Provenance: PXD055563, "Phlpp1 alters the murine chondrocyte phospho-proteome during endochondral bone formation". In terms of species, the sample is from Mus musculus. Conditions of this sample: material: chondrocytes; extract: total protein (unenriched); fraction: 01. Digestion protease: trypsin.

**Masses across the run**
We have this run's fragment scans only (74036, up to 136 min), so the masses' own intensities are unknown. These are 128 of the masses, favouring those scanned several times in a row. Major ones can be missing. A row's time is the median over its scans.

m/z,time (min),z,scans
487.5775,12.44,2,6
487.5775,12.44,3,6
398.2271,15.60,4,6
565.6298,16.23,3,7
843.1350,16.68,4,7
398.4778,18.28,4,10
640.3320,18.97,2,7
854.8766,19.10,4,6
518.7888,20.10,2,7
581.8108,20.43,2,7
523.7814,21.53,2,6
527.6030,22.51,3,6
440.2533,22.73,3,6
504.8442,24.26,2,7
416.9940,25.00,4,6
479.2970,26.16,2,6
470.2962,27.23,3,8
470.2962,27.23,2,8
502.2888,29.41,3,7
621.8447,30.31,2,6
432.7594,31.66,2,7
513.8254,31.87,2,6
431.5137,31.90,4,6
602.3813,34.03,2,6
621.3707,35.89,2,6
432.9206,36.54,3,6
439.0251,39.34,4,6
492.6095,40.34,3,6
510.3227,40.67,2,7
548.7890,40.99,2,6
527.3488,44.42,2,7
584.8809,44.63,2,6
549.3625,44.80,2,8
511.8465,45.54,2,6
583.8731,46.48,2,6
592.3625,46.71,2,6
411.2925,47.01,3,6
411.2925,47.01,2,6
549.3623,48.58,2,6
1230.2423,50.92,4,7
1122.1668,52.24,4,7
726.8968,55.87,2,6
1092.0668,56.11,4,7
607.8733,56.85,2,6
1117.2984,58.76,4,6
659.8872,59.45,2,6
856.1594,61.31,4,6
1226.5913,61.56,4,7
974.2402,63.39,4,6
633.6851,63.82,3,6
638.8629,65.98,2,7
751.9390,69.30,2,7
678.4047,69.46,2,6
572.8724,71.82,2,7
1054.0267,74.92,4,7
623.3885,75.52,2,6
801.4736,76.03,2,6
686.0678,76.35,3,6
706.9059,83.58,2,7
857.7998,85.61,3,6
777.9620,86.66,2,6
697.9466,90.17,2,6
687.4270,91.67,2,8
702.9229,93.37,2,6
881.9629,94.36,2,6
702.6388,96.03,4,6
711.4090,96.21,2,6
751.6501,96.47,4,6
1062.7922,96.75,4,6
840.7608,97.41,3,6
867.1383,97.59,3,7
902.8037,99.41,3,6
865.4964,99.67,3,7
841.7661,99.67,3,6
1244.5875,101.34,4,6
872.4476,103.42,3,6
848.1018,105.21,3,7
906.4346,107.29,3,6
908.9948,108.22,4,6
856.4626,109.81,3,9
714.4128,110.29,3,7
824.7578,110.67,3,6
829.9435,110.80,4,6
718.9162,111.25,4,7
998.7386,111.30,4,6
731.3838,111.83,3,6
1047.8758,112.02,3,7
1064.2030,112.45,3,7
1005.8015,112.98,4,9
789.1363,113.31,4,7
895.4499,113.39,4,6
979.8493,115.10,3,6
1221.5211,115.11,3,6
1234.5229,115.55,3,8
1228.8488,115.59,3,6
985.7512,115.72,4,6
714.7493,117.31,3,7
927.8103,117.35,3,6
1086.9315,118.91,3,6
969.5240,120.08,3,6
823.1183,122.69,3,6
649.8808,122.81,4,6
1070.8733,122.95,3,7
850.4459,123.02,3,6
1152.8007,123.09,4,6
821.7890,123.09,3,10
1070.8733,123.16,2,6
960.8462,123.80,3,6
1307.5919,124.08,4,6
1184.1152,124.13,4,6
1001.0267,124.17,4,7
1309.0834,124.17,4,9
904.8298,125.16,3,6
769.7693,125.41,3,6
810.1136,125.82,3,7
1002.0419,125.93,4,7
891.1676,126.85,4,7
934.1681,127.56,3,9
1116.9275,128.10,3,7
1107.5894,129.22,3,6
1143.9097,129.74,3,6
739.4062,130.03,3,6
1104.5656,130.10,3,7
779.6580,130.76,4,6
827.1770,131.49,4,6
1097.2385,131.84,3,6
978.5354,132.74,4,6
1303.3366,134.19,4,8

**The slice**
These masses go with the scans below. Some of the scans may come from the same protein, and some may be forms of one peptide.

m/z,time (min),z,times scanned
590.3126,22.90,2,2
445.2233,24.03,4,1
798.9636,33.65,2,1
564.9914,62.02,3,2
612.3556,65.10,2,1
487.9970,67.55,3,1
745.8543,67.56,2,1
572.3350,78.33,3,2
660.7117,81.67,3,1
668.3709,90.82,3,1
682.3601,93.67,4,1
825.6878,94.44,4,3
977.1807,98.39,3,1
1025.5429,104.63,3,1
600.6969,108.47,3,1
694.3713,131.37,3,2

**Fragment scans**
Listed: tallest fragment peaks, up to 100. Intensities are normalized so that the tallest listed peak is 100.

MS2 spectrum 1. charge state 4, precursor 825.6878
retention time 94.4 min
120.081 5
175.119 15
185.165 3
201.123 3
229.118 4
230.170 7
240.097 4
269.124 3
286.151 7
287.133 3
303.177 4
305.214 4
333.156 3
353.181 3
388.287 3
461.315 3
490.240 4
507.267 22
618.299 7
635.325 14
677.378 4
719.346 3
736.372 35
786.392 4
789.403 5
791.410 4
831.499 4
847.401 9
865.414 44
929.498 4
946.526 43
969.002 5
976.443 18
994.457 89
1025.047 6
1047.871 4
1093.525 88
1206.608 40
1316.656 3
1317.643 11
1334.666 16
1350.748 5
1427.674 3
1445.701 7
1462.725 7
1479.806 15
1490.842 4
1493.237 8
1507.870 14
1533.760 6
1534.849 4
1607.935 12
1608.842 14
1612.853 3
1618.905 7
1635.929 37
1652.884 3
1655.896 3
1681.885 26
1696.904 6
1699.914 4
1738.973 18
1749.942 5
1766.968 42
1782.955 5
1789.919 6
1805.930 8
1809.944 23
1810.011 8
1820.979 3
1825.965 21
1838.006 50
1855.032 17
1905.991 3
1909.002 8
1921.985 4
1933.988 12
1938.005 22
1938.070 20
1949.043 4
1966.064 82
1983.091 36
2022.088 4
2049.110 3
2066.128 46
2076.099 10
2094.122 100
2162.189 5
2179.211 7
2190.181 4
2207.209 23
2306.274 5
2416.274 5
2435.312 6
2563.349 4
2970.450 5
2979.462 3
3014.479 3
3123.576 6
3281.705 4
Candidates: {"[TMTpro]-RLQEDK[TMTpro]EQMAQQLVEETQGFQR": "almost certain"}
From: Plectin (Plec, Q9QXS1)
Annotated peaks:
- imm(F), 120.081
- y1, 175.119
- internal VE-CO, 201.123
- internal VE, 229.118
- internal TQG-H2O, 269.124
- y2-NH3, 286.151
- internal TQG, 287.133
- y2, 303.177
- tag ion, 305.214
- internal QGF, 333.156
- b1, 461.315
- y4-NH3, 490.240
- y4, 507.267
- y5-NH3, 618.299
- y5, 635.325
- internal EDK[TMTpro], 677.378
- y6-NH3, 719.346
- y6, 736.372
- b4, 831.499
- y7-H2O, 847.401
- y7, 865.414
- b5-NH3, 929.498
- b5, 946.526
- y8-H2O, 976.443
- y8, 994.457
- y9, 1093.525
- y10, 1206.608
- y11-H2O, 1316.656
- y11-NH3, 1317.643
- y11, 1334.666
- y12-NH3, 1445.701
- y12, 1462.725
- b7-NH3, 1490.842
- b7, 1507.870
- y13, 1533.760
- a8, 1607.935
- b8-NH3, 1618.905
- b8, 1635.929
- a9, 1738.973
- b9-NH3, 1749.942
- b9, 1766.968
- a10, 1810.011
- b10-NH3, 1820.979
- b10, 1838.006
- a11, 1938.070
- b11-NH3, 1949.043
- b11, 1966.064
- a12, 2066.128
- b12-H2O, 2076.099
- b12, 2094.122
- a13, 2179.211
- b13-NH3, 2190.181
- b13, 2207.209
- b14, 2306.274
- b15, 2435.312

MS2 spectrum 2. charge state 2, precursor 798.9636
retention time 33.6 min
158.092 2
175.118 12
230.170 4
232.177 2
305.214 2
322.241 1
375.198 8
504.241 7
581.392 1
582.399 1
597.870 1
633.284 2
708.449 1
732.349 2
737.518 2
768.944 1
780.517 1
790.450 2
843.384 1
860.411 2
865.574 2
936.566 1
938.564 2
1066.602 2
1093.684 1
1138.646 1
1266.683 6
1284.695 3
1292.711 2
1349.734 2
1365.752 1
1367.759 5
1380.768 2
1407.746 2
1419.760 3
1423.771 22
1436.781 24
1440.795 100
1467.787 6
Candidates: {"[TMTpro]-K[TMTpro]QVEEAER": "almost certain"}
From: Plectin (Plec, Q9QXS1)
Annotated peaks:
- y1-NH3, 158.092
- y1, 175.118
- tag ion, 305.214
- y3, 375.198
- y4, 504.241
- y5, 633.284
- y6, 732.349
- b1, 737.518
- precursor-NH3++, 790.450
- y7-NH3, 843.384
- y7, 860.411
- b2, 865.574
- b4, 1093.684

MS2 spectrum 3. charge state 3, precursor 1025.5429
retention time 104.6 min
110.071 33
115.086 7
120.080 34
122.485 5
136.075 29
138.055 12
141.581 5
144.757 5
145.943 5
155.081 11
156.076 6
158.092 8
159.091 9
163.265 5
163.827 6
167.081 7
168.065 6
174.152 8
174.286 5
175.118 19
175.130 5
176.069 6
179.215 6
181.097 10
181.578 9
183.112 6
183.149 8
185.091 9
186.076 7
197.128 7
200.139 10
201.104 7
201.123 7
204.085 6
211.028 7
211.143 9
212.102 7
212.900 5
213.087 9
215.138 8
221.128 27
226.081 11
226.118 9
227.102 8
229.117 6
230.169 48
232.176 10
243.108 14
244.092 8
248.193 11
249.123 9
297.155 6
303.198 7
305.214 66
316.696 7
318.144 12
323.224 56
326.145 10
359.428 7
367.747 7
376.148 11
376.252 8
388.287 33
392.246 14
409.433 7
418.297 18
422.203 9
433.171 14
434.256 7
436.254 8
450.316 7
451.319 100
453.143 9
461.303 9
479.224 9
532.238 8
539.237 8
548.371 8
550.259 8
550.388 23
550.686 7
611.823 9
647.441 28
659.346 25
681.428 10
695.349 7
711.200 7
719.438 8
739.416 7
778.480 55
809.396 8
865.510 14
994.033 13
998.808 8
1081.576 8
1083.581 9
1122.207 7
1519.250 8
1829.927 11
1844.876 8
Candidates: not identified

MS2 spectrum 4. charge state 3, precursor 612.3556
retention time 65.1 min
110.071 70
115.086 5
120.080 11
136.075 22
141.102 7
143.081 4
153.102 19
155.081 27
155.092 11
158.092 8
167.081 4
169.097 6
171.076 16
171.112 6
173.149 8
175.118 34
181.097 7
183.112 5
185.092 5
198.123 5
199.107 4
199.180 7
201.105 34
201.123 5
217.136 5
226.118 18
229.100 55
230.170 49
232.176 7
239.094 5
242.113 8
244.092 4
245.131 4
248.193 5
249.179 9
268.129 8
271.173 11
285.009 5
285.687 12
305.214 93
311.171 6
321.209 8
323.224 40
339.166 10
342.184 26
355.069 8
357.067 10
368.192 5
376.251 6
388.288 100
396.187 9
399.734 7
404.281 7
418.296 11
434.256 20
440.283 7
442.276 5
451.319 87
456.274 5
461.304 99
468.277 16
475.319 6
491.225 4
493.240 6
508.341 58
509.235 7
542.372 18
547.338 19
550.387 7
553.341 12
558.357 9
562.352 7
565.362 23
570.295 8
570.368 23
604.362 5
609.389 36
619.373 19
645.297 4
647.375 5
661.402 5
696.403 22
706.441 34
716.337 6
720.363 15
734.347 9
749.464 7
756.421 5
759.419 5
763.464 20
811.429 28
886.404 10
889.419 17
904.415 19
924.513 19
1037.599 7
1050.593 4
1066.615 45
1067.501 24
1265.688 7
Candidates: {"HK[TMTpro]PMLIDMNK[TMTpro]": "almost certain"}
From: Plectin (Plec, Q9QXS1)
Annotated peaks:
- imm(H), 110.071
- b2++, 285.687
- tag ion, 305.214
- internal PML, 342.184
- b4++, 399.734
- y1, 451.319
- b5++, 456.274
- a2, 542.372
- b2-NH3, 553.341
- y2, 565.362
- internal PMLID, 570.295
- b2, 570.368
- internal K[TMTpro]PM, 661.402
- y3, 696.403
- y4, 811.429
- y5, 924.513
- y6, 1037.599
- y8, 1265.688

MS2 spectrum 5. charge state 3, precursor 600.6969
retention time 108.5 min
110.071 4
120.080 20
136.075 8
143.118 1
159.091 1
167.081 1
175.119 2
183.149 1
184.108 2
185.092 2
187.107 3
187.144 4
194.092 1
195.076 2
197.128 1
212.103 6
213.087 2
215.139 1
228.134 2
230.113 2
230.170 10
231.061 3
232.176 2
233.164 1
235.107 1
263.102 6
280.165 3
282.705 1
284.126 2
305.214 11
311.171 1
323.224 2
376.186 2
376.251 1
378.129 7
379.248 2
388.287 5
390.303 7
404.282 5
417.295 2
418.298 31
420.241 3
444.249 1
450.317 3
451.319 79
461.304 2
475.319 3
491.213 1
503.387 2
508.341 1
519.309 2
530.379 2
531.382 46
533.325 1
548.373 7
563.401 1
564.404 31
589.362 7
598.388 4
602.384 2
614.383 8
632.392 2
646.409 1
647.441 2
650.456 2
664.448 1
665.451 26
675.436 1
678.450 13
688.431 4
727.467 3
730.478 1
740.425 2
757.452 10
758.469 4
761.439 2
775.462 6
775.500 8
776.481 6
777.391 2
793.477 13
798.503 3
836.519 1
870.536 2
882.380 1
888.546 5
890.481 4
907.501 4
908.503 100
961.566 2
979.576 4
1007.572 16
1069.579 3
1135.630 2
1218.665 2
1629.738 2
Candidates: {"[TMTpro]-LLFN[Deamidated]DVQTLK[TMTpro]": "almost certain"}
From: Plectin (Plec, Q9QXS1)
Annotated peaks:
- imm(F), 120.080
- internal TL-CO, 187.144
- internal TL-H2O, 197.128
- internal QT-H2O, 212.103
- internal TL, 215.139
- internal VQ, 228.134
- internal QT, 230.113
- internal N[Deamidated]D, 231.061
- internal FN[Deamidated]-CO, 235.107
- internal FN[Deamidated], 263.102
- y2++, 282.705
- tag ion, 305.214
- internal LFN[Deamidated], 376.186
- internal FN[Deamidated]D, 378.129
- a1, 390.303
- b1, 418.298
- y1, 451.319
- internal LFN[Deamidated]D, 491.213
- a2, 503.387
- b2, 531.382
- y2, 564.404
- y3-H2O, 647.441
- a3, 650.456
- y3, 665.451
- b3, 678.450
- b4-H2O, 775.462
- y4-H2O, 775.500
- y4-NH3, 776.481
- b4, 793.477
- b5, 908.503
- a6, 979.576
- b6, 1007.572
- b7, 1135.630
- b8-H2O, 1218.665

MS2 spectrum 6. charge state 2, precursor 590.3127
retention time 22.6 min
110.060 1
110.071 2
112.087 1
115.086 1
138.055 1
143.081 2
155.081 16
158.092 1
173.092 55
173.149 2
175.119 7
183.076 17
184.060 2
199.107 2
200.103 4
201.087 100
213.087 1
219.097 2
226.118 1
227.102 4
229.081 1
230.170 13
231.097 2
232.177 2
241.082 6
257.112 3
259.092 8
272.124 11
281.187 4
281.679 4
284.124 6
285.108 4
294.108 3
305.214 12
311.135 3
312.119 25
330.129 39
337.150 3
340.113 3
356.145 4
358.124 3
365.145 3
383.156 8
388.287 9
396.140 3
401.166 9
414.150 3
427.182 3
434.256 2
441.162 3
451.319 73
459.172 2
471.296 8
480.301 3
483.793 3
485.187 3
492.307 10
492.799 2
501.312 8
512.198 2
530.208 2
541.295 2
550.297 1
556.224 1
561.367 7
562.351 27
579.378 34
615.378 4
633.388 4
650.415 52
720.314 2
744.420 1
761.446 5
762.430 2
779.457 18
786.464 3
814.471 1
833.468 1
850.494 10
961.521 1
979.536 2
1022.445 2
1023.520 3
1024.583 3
Candidates: {"AEEAEAQK[TMTpro]": "almost certain"}
From: Plectin (Plec, Q9QXS1)
Annotated peaks:
- a2, 173.092
- b2-H2O, 183.076
- internal AQ, 200.103
- b2, 201.087
- internal EE-CO, 231.097
- internal EE-H2O, 241.082
- internal EE, 259.092
- internal AEA, 272.124
- tag ion, 305.214
- b3-H2O, 312.119
- b3, 330.129
- b4-H2O, 383.156
- b4, 401.166
- y1, 451.319
- internal EEAE, 459.172
- b5-H2O, 512.198
- b5, 530.208
- y2-H2O, 561.367
- y2-NH3, 562.351
- y2, 579.378
- y3-NH3, 633.388
- y3, 650.415
- y4-H2O, 761.446
- y4-NH3, 762.430
- y4, 779.457
- y5-NH3, 833.468
- y5, 850.494
- y6-H2O, 961.521
- y6, 979.536

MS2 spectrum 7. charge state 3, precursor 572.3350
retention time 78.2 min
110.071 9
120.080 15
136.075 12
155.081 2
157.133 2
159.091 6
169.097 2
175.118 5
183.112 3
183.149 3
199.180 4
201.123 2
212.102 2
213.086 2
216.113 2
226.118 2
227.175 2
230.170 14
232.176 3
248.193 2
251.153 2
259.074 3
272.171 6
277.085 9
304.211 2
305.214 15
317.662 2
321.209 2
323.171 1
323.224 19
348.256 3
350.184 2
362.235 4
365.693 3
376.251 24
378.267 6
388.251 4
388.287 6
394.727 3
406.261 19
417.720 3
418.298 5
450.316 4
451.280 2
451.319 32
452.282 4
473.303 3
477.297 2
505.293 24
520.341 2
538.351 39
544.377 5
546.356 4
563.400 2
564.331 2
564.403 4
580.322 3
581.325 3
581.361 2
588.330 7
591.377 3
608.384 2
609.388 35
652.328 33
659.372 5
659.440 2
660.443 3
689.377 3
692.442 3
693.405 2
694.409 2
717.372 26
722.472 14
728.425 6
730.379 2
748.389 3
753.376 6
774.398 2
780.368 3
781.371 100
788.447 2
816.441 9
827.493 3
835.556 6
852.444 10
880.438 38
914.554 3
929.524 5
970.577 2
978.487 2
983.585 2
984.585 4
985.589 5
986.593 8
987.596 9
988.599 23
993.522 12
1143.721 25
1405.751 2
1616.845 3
Candidates: {"[TMTpro]-AEM[Oxidation]EVLLASK[TMTpro]": "almost certain"}
From: Plectin (Plec, Q9QXS1)
Annotated peaks:
- internal LL-CO, 199.180
- internal LL, 227.175
- internal EM[Oxidation]-H2O, 259.074
- internal EM[Oxidation], 277.085
- tag ion, 305.214
- a1, 348.256
- b1, 376.251
- y1, 451.319
- a2, 477.297
- b2, 505.293
- y2-H2O, 520.341
- y2, 538.351
- b3-CH4SO, 588.330
- y3-H2O, 591.377
- y3, 609.388
- b3, 652.328
- b4-CH4SO, 717.372
- y4, 722.472
- a4, 753.376
- b4, 781.371
- b5-CH4SO, 816.441
- y5, 835.556
- a5, 852.444
- b5, 880.438
- b6-CH4SO, 929.524
- b6, 993.522

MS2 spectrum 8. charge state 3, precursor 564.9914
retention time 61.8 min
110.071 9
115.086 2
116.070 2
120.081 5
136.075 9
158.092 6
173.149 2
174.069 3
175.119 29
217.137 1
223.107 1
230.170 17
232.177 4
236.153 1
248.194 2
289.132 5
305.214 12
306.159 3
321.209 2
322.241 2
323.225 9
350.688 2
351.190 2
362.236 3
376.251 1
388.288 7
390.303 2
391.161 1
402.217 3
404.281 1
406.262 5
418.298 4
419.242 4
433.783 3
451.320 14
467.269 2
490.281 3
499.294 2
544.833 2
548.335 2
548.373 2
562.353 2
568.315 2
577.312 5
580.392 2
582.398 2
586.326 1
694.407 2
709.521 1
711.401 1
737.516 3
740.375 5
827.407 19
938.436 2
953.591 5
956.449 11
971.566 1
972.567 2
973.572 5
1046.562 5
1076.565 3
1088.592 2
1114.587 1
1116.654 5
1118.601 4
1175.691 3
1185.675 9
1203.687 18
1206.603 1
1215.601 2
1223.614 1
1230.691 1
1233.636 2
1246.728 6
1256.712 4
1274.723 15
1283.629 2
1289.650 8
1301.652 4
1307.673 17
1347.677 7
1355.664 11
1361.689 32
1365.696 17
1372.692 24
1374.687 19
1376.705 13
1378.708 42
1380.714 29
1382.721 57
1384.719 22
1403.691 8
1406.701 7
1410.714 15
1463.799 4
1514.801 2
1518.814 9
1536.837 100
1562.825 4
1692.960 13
Candidates: {"[TMTpro]-K[TMTpro]ESYSALMR": "almost certain"}
From: Plectin (Plec, Q9QXS1)
Annotated peaks:
- imm(Y), 136.075
- y1-NH3, 158.092
- y1, 175.119
- y2-NH3, 289.132
- tag ion, 305.214
- y2, 306.159
- y3-NH3, 402.217
- y3, 419.242
- b2++, 433.783
- y4, 490.281
- y5, 577.312
- b7++, 694.407
- a1, 709.521
- b1, 737.516
- y6, 740.375
- y7, 827.407
- y8-H2O, 938.436
- b3, 953.591
- y8, 956.449
- b4, 1116.654
- a5, 1175.691
- b5-H2O, 1185.675
- b5, 1203.687
- a6, 1246.728
- b6-H2O, 1256.712
- b6, 1274.723
- precursor, 1692.960

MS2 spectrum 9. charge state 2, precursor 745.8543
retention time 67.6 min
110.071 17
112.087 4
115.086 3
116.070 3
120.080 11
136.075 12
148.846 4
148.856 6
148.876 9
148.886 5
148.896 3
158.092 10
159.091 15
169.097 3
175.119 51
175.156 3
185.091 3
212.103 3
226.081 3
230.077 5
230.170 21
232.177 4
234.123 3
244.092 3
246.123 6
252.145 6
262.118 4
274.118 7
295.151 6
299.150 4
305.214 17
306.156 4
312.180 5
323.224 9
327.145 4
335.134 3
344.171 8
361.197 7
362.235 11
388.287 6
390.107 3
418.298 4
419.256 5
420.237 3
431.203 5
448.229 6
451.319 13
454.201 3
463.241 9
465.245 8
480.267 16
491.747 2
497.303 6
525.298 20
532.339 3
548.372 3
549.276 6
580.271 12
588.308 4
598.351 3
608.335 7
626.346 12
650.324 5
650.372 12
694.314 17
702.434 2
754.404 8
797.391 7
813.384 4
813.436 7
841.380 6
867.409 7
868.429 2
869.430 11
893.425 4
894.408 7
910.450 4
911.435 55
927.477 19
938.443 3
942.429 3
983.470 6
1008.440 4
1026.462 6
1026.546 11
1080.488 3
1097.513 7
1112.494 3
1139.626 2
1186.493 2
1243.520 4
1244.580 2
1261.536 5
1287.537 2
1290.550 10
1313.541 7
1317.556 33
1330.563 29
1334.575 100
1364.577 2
Candidates: {"[TMTpro]-C[Carbamidomethyl]DNFTTSWR": "almost certain"}
From: Plectin (Plec, Q9QXS1)
Annotated peaks:
- imm(R-NH3), 112.087
- imm(F), 120.080
- y1-NH3, 158.092
- imm(W), 159.091
- y1, 175.119
- tag ion, 305.214
- y2-NH3, 344.171
- y2, 361.197
- y3-NH3, 431.203
- y3, 448.229
- b1, 465.245
- y4, 549.276
- b2, 580.271
- y5, 650.324
- b3, 694.314
- y6, 797.391
- a4, 813.384
- b4, 841.380
- y7-H2O, 893.425
- y7-NH3, 894.408
- y7, 911.435
- b5, 942.429
- y8, 1026.462
- b7-H2O, 1112.494
Another precursor seems to contribute: [TMTpro]-GYTQDNNIVNYGIPAHR (3+, m/z 746.05): y2 312.180, y4 480.267, b2 525.298, b3 626.346, y6 650.372, b4 754.404, y7 813.436, b5 869.430, y8 927.477, b6 983.470, y9 1026.546, b7 1097.513, y10 1139.626

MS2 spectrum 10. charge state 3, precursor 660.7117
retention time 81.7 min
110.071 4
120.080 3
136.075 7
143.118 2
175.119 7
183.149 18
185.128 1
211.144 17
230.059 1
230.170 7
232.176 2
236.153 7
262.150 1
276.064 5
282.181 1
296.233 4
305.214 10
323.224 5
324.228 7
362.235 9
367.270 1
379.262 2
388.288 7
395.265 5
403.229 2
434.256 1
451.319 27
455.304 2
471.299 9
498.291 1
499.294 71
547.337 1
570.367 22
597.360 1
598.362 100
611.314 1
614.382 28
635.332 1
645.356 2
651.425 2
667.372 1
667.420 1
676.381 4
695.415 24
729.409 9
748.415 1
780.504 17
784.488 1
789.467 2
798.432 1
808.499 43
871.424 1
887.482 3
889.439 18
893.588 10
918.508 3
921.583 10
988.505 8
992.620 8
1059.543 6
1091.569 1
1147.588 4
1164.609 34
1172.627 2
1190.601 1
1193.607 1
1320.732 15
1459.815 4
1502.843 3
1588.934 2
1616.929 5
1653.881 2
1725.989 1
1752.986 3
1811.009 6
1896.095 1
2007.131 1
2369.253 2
Candidates: {"[TMTpro]-GHVPLIAVC[Carbamidomethyl]DYK[TMTpro]": "almost certain"}
From: Plectin (Plec, Q9QXS1)
Annotated peaks:
- imm(H), 110.071
- imm(Y), 136.075
- internal PL-CO, 183.149
- internal IA, 185.128
- internal PL, 211.144
- internal C[Carbamidomethyl]D, 276.064
- tag ion, 305.214
- internal PLI, 324.228
- b1, 362.235
- internal PLIA, 395.265
- y1, 451.319
- a2, 471.299
- b2, 499.294
- a3, 570.367
- y2-NH3, 597.360
- b3, 598.362
- y2, 614.382
- a4, 667.420
- b4, 695.415
- y3, 729.409
- a5, 780.504
- b5, 808.499
- y4-H2O, 871.424
- y4, 889.439
- a6, 893.588
- b6, 921.583
- y5, 988.505
- b7, 992.620
- y6, 1059.543
- y7, 1172.627

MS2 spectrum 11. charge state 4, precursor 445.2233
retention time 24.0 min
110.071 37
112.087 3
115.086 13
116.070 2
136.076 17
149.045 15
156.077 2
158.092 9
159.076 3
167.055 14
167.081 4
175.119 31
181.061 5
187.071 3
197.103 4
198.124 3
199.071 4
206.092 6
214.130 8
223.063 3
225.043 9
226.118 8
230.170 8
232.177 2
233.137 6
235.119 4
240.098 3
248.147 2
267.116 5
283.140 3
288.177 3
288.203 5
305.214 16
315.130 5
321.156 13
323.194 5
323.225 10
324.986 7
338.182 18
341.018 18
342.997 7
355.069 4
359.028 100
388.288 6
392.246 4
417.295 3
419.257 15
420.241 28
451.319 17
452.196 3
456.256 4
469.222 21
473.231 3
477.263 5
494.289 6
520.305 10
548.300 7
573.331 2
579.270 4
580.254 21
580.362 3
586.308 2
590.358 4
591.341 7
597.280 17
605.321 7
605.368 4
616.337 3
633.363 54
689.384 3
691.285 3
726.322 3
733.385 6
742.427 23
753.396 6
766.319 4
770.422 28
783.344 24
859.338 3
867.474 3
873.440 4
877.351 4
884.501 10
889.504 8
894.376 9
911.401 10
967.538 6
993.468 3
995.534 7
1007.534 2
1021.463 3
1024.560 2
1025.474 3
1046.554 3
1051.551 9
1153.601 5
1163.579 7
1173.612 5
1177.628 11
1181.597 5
Candidates: {"[TMTpro]-DGRHPQGEQMYR": "almost certain"}
From: Plectin (Plec, Q9QXS1)
Annotated peaks:
- imm(H), 110.071
- imm(R-NH3), 112.087
- imm(Y), 136.076
- y1-NH3, 158.092
- internal GE-CO, 159.076
- y1, 175.119
- internal GE, 187.071
- internal PQ-CO, 198.124
- internal GR, 214.130
- internal PQ, 226.118
- internal HP, 235.119
- internal PQG, 283.140
- tag ion, 305.214
- internal QGE, 315.130
- y2-NH3, 321.156
- y2, 338.182
- a1, 392.246
- b1, 420.241
- y3-NH3, 452.196
- y3, 469.222
- b2, 477.263
- y4-H2O, 579.270
- y4-NH3, 580.254
- y4, 597.280
- a3, 605.368
- b3-NH3, 616.337
- b3, 633.363
- y5, 726.322
- a4, 742.427
- b4-NH3, 753.396
- y6-NH3, 766.319
- b4, 770.422
- y6, 783.344
- b5, 867.474
- y7-NH3, 894.376
- y7, 911.401
- a6, 967.538
- b6, 995.534
- a8, 1153.601
- b8-H2O, 1163.579
- b8, 1181.597

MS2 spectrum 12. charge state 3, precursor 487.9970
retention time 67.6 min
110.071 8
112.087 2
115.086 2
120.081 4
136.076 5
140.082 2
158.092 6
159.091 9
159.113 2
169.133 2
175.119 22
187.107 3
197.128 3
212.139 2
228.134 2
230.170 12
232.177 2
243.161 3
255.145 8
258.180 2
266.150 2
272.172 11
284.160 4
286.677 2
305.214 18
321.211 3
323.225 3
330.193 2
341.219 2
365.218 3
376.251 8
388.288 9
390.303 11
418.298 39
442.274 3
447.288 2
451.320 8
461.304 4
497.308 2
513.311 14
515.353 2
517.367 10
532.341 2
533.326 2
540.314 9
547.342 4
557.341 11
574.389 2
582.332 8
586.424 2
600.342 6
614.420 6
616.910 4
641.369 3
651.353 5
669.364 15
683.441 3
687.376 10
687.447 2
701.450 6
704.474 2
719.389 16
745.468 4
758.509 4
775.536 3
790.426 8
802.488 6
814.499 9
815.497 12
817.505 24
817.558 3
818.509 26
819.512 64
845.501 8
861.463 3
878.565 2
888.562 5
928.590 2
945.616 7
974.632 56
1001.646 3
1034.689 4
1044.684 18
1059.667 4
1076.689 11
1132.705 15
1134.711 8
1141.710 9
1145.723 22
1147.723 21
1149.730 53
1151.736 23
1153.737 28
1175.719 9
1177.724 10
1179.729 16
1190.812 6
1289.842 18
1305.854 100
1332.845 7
Candidates: {"[TMTpro]-IVQLK[TMTpro]PR": "almost certain"}
From: Plectin (Plec, Q9QXS1) (or a close relative)
Annotated peaks:
- imm(R-NH3), 112.087
- y1-NH3, 158.092
- y1, 175.119
- y2-NH3, 255.145
- y2, 272.172
- tag ion, 305.214
- a1, 390.303
- b1, 418.298
- b2, 517.367
- y3-NH3, 687.447
- y3, 704.474
- b4, 758.509
- y4, 817.558
- y5-NH3, 928.590
- y5, 945.616
- y6, 1044.684
- b5, 1190.812

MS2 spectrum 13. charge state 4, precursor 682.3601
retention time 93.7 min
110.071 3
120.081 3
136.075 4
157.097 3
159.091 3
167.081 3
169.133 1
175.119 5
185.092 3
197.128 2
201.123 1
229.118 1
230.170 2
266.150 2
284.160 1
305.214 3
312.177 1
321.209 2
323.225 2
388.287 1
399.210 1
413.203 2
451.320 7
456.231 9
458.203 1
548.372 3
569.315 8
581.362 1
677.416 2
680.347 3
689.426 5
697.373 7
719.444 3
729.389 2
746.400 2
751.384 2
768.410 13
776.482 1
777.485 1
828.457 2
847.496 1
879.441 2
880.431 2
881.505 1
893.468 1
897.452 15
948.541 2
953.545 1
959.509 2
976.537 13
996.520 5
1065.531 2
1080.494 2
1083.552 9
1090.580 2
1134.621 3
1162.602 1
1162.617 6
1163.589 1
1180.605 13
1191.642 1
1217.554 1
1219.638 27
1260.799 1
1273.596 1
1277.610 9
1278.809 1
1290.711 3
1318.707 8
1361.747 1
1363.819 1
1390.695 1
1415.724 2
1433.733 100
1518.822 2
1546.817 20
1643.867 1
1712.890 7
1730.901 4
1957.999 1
Candidates: {"[TMTpro]-RIDSAEWGVDLPSVEAQLGSHR": "almost certain"}
From: Plectin (Plec, Q9QXS1)
Annotated peaks:
- imm(H), 110.071
- internal GV, 157.097
- imm(W), 159.091
- internal PS-H2O, 167.081
- y1, 175.119
- internal PS, 185.092
- internal ID-CO, 201.123
- internal ID, 229.118
- internal PSV-H2O, 266.150
- internal PSV, 284.160
- tag ion, 305.214
- y2, 312.177
- y3, 399.210
- internal DLPS, 413.203
- y4, 456.231
- internal WGVD, 458.203
- y5, 569.315
- y6-NH3, 680.347
- b3, 689.426
- y6, 697.373
- y7-NH3, 751.384
- y7, 768.410
- b5, 847.496
- y8-H2O, 879.441
- y8-NH3, 880.431
- y8, 897.452
- a6, 948.541
- b6-NH3, 959.509
- b6, 976.537
- y9, 996.520
- y10, 1083.552
- a7, 1134.621
- y11-H2O, 1162.602
- b7, 1162.617
- y11-NH3, 1163.589
- y11, 1180.605
- a8, 1191.642
- b8, 1219.638
- a9, 1290.711
- b9, 1318.707
- y13-H2O, 1390.695
- b10-H2O, 1415.724
- b10, 1433.733
- a11, 1518.822
- b11, 1546.817
- b12, 1643.867
- b13-H2O, 1712.890
- b13, 1730.901

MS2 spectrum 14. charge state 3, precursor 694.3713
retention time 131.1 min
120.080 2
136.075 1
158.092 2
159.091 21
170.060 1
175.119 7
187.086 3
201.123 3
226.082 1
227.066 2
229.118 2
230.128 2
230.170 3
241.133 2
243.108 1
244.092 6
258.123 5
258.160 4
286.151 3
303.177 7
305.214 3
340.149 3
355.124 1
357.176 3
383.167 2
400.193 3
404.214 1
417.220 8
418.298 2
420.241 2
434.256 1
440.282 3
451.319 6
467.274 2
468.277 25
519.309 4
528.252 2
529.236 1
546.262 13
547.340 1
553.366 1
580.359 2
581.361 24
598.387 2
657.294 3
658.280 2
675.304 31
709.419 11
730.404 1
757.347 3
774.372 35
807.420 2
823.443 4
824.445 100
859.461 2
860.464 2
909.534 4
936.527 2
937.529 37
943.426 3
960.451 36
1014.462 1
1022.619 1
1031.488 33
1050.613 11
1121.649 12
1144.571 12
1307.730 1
Candidates: {"[TMTpro]-YLQDLLAWVEENQR": "almost certain"}
From: Plectin (Plec, Q9QXS1)
Annotated peaks:
- imm(Y), 136.075
- y1-NH3, 158.092
- imm(W), 159.091
- y1, 175.119
- internal DL-CO, 201.123
- internal DL, 229.118
- internal AW-CO, 230.128
- internal NQ, 243.108
- internal QD, 244.092
- internal AW, 258.123
- y2-NH3, 286.151
- y2, 303.177
- tag ion, 305.214
- internal LQD, 357.176
- y3-NH3, 400.193
- y3, 417.220
- a1, 440.282
- b1, 468.277
- y4-H2O, 528.252
- y4-NH3, 529.236
- y4, 546.262
- a2, 553.366
- b2, 581.361
- y5-H2O, 657.294
- y5-NH3, 658.280
- y5, 675.304
- b3, 709.419
- y6-NH3, 757.347
- y6, 774.372
- y13++, 807.420
- b4, 824.445
- a5, 909.534
- b5, 937.529
- y7-NH3, 943.426
- y7, 960.451
- y8-NH3, 1014.462
- a6, 1022.619
- y8, 1031.488
- b6, 1050.613
- b7, 1121.649
- y9, 1144.571
- b8, 1307.730

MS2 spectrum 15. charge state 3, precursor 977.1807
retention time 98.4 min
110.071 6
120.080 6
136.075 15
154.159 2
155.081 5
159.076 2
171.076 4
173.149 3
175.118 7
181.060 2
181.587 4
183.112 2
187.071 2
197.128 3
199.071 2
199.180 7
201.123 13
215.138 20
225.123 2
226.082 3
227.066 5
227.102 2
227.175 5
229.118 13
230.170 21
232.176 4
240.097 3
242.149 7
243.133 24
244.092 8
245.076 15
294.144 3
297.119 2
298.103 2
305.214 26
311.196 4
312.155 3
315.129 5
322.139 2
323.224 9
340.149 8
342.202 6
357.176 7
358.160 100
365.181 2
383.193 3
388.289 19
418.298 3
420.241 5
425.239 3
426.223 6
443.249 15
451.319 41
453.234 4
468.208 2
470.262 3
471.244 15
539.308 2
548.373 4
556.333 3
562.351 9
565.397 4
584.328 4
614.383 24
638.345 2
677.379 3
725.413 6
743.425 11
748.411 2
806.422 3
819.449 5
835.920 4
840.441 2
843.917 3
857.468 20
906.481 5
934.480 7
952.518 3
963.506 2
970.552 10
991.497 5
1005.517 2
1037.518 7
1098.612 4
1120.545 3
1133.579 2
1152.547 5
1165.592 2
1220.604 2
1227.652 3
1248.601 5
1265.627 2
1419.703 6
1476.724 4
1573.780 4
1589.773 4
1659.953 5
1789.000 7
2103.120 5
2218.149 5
Candidates: {"LEDLLQDAQDEK[TMTpro]EQLNEYK[TMTpro]": "almost certain"}
From: Plectin (Plec, Q9QXS1)
Annotated peaks:
- imm(Y), 136.075
- internal DA-CO, 159.076
- internal DA, 187.071
- internal LL-CO, 199.180
- internal DL-CO, 201.123
- a2, 215.138
- b2-H2O, 225.123
- internal ED-H2O, 227.066
- internal LL, 227.175
- internal DL, 229.118
- internal LQ, 242.149
- b2, 243.133
- internal QD, 244.092
- internal ED, 245.076
- tag ion, 305.214
- internal QDA, 315.129
- b3-H2O, 340.149
- internal DLL, 342.202
- internal LQD, 357.176
- b3, 358.160
- a4, 443.249
- y1, 451.319
- b4-H2O, 453.234
- internal DLLQ, 470.262
- b4, 471.244
- a5, 556.333
- internal EK[TMTpro], 562.351
- b5, 584.328
- y2, 614.383
- internal DEK[TMTpro], 677.379
- y3-H2O, 725.413
- y3, 743.425
- internal DEK[TMTpro]E, 806.422
- internal EK[TMTpro]EQ, 819.449
- y4-NH3, 840.441
- y4, 857.468
- y10++, 952.518
- y5, 970.552
- y6, 1098.612
- y7, 1227.652
- y8, 1659.953
- y9, 1789.000
- y12, 2103.120
- y13, 2218.149

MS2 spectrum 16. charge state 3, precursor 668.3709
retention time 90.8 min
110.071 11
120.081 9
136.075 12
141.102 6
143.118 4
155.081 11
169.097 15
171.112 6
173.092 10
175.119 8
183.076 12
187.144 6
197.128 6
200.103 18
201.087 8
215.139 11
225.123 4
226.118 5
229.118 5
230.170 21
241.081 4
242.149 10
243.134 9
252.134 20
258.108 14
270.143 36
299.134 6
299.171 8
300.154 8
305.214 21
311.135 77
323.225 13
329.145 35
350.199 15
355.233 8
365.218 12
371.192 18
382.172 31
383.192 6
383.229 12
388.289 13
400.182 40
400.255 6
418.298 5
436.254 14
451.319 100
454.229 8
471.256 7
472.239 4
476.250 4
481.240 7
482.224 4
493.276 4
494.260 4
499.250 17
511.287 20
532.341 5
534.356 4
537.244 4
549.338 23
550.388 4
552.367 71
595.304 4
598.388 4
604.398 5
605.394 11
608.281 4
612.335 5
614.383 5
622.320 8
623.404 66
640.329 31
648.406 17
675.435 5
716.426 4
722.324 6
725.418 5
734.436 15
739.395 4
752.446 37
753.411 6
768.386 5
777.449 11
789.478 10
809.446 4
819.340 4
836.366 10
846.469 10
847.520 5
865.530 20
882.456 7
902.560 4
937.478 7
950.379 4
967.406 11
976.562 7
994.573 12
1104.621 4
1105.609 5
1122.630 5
Candidates: {"EAQAVPATLQELEATK[TMTpro]": "almost certain"}
From: Plectin (Plec, Q9QXS1)
Annotated peaks:
- internal PA-CO, 141.102
- internal AV-CO, 143.118
- internal PA, 169.097
- internal AV, 171.112
- a2, 173.092
- b2-H2O, 183.076
- internal TL-CO, 187.144
- internal VP, 197.128
- internal AQ, 200.103
- b2, 201.087
- internal TL, 215.139
- internal EL-H2O, 225.123
- internal LQ, 242.149
- internal EL, 243.134
- internal PAT-H2O, 252.134
- internal QE, 258.108
- internal PAT, 270.143
- internal QAV, 299.171
- tag ion, 305.214
- b3-H2O, 311.135
- b3, 329.145
- internal LQE, 371.192
- b4-H2O, 382.172
- internal PATL, 383.229
- b4, 400.182
- y1, 451.319
- a5, 471.256
- internal TLQE, 472.239
- b5-H2O, 481.240
- b5-NH3, 482.224
- b5, 499.250
- internal PATLQ, 511.287
- y2-H2O, 534.356
- y2, 552.367
- y3-H2O, 605.394
- y3, 623.404
- internal PATLQE, 640.329
- y4-H2O, 734.436
- y4, 752.446
- b8, 768.386
- y5-H2O, 847.520
- y5, 865.530
- y6-H2O, 976.562
- y6, 994.573
- y7-H2O, 1104.621
- y7-NH3, 1105.609
- y7, 1122.630

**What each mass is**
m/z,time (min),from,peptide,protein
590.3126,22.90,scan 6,AEEAEAQK[TMTpro],Plec
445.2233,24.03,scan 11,[TMTpro]-DGRHPQGEQMYR,Plec
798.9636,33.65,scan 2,[TMTpro]-K[TMTpro]QVEEAER,Plec
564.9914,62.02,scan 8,[TMTpro]-K[TMTpro]ESYSALMR,Plec
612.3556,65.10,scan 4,HK[TMTpro]PMLIDMNK[TMTpro],Plec
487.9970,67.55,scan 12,[TMTpro]-IVQLK[TMTpro]PR,Plec (or a close relative)
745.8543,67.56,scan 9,[TMTpro]-C[Carbamidomethyl]DNFTTSWR,Plec
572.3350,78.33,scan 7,[TMTpro]-AEM[Oxidation]EVLLASK[TMTpro],Plec
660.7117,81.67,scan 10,[TMTpro]-GHVPLIAVC[Carbamidomethyl]DYK[TMTpro],Plec
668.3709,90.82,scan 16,EAQAVPATLQELEATK[TMTpro],Plec
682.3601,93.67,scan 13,[TMTpro]-RIDSAEWGVDLPSVEAQLGSHR,Plec
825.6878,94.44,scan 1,[TMTpro]-RLQEDK[TMTpro]EQMAQQLVEETQGFQR,Plec
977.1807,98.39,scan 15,LEDLLQDAQDEK[TMTpro]EQLNEYK[TMTpro],Plec
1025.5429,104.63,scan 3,not assigned,-
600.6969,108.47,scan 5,[TMTpro]-LLFN[Deamidated]DVQTLK[TMTpro],Plec
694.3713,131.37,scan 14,[TMTpro]-YLQDLLAWVEENQR,Plec

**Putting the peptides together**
- Scans 1, 2, 4, 5, 6, 7, 8, 9, 10, 11, 12, 13, 14, 15 and 16: 15 peptides of Plectin (Plec, Q9QXS1). These scans cover residues 328-336, 348-357, 599-620, 669-704, 800-808, 905-923, 936-942, 950-961, 1259-1274, 1627-1634, 1907-1916, 2254-2261 and 2490-2511 of its 4691 residues. 1 of the peptides could also come from a close relative.